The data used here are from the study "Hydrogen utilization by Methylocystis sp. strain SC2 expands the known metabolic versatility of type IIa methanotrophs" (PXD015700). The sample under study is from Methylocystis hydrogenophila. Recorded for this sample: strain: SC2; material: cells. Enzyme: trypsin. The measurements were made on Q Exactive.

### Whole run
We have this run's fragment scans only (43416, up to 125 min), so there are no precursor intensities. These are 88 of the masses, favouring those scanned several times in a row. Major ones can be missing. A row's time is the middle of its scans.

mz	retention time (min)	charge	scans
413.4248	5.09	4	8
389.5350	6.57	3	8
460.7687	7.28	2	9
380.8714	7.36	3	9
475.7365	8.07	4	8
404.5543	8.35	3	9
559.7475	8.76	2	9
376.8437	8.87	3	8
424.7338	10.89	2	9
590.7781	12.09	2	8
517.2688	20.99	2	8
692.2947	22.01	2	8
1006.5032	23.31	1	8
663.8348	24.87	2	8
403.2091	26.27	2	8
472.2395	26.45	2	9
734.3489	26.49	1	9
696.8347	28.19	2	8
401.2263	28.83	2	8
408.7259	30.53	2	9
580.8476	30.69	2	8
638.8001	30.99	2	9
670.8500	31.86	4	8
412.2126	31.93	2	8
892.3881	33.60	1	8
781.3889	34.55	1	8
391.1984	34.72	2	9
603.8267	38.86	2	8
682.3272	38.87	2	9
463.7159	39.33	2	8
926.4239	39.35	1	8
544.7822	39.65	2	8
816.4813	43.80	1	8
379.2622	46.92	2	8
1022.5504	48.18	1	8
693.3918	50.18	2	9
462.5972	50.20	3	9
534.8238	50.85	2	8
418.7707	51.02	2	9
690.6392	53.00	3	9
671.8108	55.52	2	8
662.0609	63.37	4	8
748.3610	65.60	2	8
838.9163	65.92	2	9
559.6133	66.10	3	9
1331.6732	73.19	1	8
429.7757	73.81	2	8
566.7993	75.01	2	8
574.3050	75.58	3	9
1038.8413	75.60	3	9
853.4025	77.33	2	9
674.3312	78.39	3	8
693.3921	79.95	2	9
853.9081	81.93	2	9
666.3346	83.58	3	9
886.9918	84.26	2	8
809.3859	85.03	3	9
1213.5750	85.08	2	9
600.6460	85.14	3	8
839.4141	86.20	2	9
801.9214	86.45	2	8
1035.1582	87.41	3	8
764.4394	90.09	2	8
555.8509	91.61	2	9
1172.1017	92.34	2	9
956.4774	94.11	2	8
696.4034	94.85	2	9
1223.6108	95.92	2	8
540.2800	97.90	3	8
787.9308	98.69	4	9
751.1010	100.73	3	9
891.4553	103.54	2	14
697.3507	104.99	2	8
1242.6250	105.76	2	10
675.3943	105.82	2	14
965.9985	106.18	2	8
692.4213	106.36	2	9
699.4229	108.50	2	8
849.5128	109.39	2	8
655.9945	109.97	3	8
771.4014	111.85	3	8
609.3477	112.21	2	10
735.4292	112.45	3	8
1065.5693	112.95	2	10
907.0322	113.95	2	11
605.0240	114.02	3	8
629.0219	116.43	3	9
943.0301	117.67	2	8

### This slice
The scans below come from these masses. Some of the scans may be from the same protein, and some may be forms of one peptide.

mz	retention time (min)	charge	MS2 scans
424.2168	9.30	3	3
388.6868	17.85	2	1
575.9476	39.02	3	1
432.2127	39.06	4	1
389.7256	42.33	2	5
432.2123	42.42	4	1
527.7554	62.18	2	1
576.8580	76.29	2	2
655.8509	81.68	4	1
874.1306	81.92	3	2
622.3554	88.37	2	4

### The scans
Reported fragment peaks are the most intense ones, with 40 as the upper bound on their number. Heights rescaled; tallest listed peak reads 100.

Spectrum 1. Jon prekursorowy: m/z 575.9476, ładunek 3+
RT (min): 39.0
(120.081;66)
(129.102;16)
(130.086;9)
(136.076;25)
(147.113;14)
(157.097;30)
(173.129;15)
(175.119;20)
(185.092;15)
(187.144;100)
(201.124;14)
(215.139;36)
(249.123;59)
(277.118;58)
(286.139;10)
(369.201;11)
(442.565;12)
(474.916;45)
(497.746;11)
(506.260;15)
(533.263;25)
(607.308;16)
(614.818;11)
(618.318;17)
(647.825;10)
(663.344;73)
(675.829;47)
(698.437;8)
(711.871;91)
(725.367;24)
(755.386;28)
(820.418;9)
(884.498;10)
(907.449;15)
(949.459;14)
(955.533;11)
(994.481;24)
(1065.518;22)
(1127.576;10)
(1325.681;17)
Match: FEVDGIASSNVTHGHR, high
Annotation: 175.119: y1, 369.201: y3, 506.260: y4, 607.308: y5, 820.418: y7, 907.449: y8, 994.481: y9, 497.746: y9^2, 1065.518: y10, 533.263: y10^2, 618.318: y12^2, 675.829: y13^2, 725.367: y14^2, 277.118: b2, 249.123: a2, 173.129: int. VT-CO, 201.124: int. VT, 286.139: int. DGI, 120.081: imm(F)
Apparently also in the isolation window: TLSPPTGDAADAARPGVK, 3+, precursor 575.31. Ions: 147.113: y1, 215.139: b2, 698.437: y7, 884.498: y9, 955.533: y10, 1127.576: y12, 1325.681: y14

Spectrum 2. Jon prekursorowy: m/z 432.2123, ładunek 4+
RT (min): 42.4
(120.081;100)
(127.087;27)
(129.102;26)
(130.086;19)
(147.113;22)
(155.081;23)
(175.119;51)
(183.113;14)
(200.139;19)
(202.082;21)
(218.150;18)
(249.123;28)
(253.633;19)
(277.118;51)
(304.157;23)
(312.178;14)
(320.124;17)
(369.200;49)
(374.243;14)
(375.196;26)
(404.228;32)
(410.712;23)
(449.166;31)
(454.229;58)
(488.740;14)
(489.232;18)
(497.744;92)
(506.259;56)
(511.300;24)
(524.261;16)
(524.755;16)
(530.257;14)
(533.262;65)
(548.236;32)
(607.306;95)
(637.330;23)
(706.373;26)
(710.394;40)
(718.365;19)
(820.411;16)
The same neutral mass as scan 1, in a different charge state, but 3 min later. Shared peaks include scan 1's b2, y1, y3, y4, y5, y7, y9^2 and y10^2.
Match: FEVDGIASSNVTHGHR, high
Annotation: 175.119: y1, 312.178: y2, 369.200: y3, 506.259: y4, 253.633: y4^2, 607.306: y5, 304.157: y5^2, 706.373: y6, 820.411: y7, 410.712: y7^2, 454.229: y8^2, 497.744: y9^2, 533.262: y10^2, 277.118: b2, 548.236: b5, 489.232: y4-NH3, 488.740: y9-H2O^2, 524.261: y10-H2O^2, 524.755: y10-NH3^2, 249.123: a2, 202.082: int. SN, 120.081: imm(F)

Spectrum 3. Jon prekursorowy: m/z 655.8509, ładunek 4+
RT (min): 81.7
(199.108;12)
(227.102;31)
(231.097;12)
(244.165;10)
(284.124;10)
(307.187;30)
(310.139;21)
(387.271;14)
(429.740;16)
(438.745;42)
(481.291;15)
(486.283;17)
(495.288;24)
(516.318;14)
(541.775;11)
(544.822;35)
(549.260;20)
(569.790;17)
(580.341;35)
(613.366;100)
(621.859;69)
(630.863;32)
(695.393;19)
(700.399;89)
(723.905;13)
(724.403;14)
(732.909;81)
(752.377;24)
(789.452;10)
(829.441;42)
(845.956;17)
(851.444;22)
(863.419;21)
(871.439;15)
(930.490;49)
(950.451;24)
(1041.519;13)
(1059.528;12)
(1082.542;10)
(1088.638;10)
Match: WVRPLHSIVATFGPETESPEIVR, high
Annotation: 387.271: y3, 516.318: y4, 613.366: y5, 307.187: y5^2, 700.399: y6, 829.441: y7, 930.490: y8, 1059.528: y9, 789.452: b6, 438.745: b7^2, 495.288: b8^2, 1088.638: b9, 544.822: b9^2, 580.341: b10^2, 630.863: b11^2, 732.909: b13^2, 845.956: b15^2, 1041.519: y9-H2O, 569.790: y10-H2O^2, 429.740: b7-H2O^2, 486.283: b8-H2O^2, 621.859: b11-H2O^2, 695.393: b12-H2O^2, 723.905: b13-H2O^2, 199.108: int. PE-CO, 227.102: int. PE, 231.097: int. ET, 284.124: int. GPE, 724.403: b13-H2O^2 13C

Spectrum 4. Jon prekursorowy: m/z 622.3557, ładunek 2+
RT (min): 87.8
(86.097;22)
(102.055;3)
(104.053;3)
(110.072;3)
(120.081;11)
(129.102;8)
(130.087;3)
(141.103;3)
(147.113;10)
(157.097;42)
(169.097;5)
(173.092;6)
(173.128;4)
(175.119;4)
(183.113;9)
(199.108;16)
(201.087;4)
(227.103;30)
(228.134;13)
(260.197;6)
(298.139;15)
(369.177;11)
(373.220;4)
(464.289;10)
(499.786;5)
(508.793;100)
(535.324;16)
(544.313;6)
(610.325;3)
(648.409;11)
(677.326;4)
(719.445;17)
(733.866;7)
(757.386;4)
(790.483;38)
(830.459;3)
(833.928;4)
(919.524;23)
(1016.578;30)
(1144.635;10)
Match: no confident match

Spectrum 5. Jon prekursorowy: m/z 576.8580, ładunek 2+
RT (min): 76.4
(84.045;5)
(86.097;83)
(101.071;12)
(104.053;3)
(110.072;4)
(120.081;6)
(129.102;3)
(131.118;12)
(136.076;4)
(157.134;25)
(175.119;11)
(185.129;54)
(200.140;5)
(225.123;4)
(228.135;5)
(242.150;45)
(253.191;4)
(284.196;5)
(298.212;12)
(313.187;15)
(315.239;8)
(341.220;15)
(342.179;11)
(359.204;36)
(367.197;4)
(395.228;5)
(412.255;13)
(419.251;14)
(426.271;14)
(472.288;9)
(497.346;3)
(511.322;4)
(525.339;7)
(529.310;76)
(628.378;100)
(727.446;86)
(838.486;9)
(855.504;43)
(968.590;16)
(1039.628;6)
Match: LALQVVGLPSR, high
Annotation: 175.119: y1, 359.204: y3, 472.288: y4, 529.310: y5, 628.378: y6, 727.446: y7, 855.504: y8, 968.590: y9, 1039.628: y10, 185.129: b2, 298.212: b3, 426.271: b4, 525.339: b5, 342.179: y3-NH3, 838.486: y8-NH3, 419.251: y8-H2O^2, 157.134: a2, 497.346: a5, 200.140: int. QV-CO, 228.135: int. QV, 242.150: int. LQ, 313.187: int. ALQ, 341.220: int. LQV, 412.255: int. ALQV, 84.045: imm(Q-NH3), 86.097: imm(L/I), 101.071: imm(Q)

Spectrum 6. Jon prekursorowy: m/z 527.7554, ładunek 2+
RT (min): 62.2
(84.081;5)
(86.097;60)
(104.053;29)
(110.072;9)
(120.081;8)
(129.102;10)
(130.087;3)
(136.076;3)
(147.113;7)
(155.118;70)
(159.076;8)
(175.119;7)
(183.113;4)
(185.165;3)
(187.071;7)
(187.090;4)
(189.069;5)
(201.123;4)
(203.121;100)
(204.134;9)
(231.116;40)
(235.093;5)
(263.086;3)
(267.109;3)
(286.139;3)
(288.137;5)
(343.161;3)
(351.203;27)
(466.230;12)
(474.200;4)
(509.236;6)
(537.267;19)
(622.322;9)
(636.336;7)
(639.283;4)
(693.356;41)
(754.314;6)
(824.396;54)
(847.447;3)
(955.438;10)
Match: VMMGVADFGK, high
Annotation: 147.113: y1, 204.134: y2, 351.203: y3, 466.230: y4, 537.267: y5, 636.336: y6, 693.356: y7, 824.396: y8, 955.438: y9, 231.116: b2, 129.102: y1-H2O, 130.087: y1-NH3, 203.121: a2, 159.076: int. AD-CO, 187.071: int. AD, 189.069: int. MG, 235.093: int. MM-CO, 263.086: int. MM, 286.139: int. VAD, 288.137: int. MGV, 343.161: int. GVAD, 84.081: imm(K-NH3), 104.053: imm(M), 120.081: imm(F)

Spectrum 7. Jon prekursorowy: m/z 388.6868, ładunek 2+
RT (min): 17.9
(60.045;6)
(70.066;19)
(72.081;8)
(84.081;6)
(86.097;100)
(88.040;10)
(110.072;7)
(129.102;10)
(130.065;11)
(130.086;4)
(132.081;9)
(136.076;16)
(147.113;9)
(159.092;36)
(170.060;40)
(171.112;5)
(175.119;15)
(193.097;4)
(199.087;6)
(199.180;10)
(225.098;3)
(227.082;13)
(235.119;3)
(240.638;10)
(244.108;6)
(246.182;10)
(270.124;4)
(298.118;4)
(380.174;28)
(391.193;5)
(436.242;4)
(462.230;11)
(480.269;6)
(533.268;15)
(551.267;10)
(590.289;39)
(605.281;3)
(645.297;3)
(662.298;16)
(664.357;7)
Match: WGAASER, high
Annotation: 175.119: y1, 391.193: y3, 462.230: y4, 533.268: y5, 590.289: y6, 244.108: b2, 380.174: prec-NH3^2, 60.045: imm(S), 159.092: imm(W)

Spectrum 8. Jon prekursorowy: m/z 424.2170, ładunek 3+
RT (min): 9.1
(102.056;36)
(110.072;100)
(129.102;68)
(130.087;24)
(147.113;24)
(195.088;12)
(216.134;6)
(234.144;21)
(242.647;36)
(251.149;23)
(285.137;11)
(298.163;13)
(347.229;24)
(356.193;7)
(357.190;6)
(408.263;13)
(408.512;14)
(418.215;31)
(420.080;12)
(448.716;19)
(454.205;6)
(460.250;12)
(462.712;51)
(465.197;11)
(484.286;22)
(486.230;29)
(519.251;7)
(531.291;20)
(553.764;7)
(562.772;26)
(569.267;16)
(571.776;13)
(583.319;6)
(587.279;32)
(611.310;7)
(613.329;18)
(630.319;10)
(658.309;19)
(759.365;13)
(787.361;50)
Match: AREETAEHLSK, high
Annotation: 147.113: y1, 234.144: y2, 347.229: y3, 484.286: y4, 242.647: y4^2, 613.329: y5, 357.190: b3, 486.230: b4, 587.279: b5, 658.309: b6, 787.361: b7, 462.712: b8^2, 519.251: b9^2, 562.772: b10^2, 129.102: y1-H2O, 130.087: y1-NH3, 216.134: y2-H2O, 298.163: y5-H2O^2, 569.267: b5-H2O, 285.137: b5-H2O^2, 553.764: b10-H2O^2, 630.319: a6, 759.365: a7, 418.215: prec-H2O^3, 251.149: int. HL, 102.056: imm(E), 110.072: imm(H)

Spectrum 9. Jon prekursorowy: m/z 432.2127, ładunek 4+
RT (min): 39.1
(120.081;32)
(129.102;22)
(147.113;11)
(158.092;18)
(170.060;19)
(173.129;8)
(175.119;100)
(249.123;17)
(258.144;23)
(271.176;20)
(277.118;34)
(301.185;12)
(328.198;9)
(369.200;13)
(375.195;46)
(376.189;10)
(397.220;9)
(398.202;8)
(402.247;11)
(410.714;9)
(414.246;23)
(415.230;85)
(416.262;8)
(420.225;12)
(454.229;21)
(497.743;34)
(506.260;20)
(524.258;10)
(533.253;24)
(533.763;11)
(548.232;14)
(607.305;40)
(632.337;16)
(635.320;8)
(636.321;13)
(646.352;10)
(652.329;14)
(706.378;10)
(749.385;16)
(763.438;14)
The same neutral mass as scan 1, at another charge and at about the same time. Shared peaks include that scan's b2, y1, y3, y4, y5, y9^2 and y10^2.
Match: FEVDGIASSNVTHGHR, high
Annotation: 175.119: y1, 369.200: y3, 506.260: y4, 607.305: y5, 706.378: y6, 410.714: y7^2, 454.229: y8^2, 497.743: y9^2, 533.253: y10^2, 277.118: b2, 376.189: b3, 548.232: b5, 158.092: y1-NH3, 524.258: y10-H2O^2, 249.123: a2, 120.081: imm(F)

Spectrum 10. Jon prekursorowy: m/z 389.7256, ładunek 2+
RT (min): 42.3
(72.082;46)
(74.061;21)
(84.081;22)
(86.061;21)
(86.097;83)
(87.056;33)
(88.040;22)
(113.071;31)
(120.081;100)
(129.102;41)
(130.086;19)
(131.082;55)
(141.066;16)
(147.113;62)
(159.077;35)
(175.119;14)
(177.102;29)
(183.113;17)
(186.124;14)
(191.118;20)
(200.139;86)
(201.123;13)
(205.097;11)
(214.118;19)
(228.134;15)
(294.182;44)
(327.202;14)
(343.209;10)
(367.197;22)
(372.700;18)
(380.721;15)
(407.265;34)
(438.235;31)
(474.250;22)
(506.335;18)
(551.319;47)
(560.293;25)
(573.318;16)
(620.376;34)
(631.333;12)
Match: NLLAGYK, fairly high; else GTNVLFK, very low
The evidence is split between these peptides.
Annotation (best match): 147.113: y1, 367.197: y3, 438.235: y4, 551.319: y5, 228.134: b2, 129.102: y1-H2O, 130.086: y1-NH3, 87.056: a1, 200.139: a2, 380.721: prec-H2O^2, 84.081: imm(K-NH3), 86.097: imm(L/I)

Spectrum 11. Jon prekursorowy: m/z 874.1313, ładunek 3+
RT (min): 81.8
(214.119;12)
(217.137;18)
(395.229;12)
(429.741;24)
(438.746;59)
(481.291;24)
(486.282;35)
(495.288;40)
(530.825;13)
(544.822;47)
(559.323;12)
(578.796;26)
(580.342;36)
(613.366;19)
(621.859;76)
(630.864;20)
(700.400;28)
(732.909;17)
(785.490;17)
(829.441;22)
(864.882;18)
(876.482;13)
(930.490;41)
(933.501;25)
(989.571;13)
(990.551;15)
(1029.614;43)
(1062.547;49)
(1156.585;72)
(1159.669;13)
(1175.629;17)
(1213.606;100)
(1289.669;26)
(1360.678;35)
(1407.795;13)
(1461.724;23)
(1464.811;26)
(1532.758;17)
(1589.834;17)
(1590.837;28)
Same neutral mass as scan 3, in a different charge state and at about the same time. The peaks in common include that scan's b9^2, b10^2, b11^2, b13^2, y5, y6, y7 and y8.
Match: WVRPLHSIVATFGPETESPEIVR, high
Annotation: 613.366: y5, 700.400: y6, 829.441: y7, 930.490: y8, 1156.585: y10, 578.796: y10^2, 1213.606: y11, 1360.678: y12, 1461.724: y13, 1532.758: y14, 395.229: b6^2, 876.482: b7, 438.746: b7^2, 989.571: b8, 495.288: b8^2, 544.822: b9^2, 1159.669: b10, 580.342: b10^2, 630.864: b11^2, 1407.795: b12, 1464.811: b13, 732.909: b13^2, 429.741: b7-H2O^2, 486.282: b8-H2O^2, 621.859: b11-H2O^2
Apparently also in the isolation window: AAAMLNIEGAEVTITSR, 2+, precursor 873.96. Ions: 214.119: b3, 933.501: y9, 1062.547: y10, 1175.629: y11, 1289.669: y12

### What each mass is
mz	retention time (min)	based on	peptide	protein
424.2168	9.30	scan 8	AREETAEHLSK	glyS
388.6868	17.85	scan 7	WGAASER	glyS
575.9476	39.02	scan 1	FEVDGIASSNVTHGHR	glyS
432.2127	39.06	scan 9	FEVDGIASSNVTHGHR	glyS
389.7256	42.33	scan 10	NLLAGYK	glyS
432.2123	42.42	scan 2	FEVDGIASSNVTHGHR	glyS
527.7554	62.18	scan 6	VMMGVADFGK	glyS
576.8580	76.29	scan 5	LALQVVGLPSR	glyS
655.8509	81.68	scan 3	WVRPLHSIVATFGPETESPEIVR	glyS
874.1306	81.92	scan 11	WVRPLHSIVATFGPETESPEIVR	glyS
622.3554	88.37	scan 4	not assigned	-

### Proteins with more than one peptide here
- Scans 1, 2, 3, 5, 6, 7, 8, 9, 10 and 11: 7 peptides of Glycine--tRNA ligase beta subunit (glyS, A0A3G8M4K5, Methylocystis rosea). These scans cover residues 52-62, 143-149, 155-193, 629-635, 677-687 and 734-743 of its 751 residues.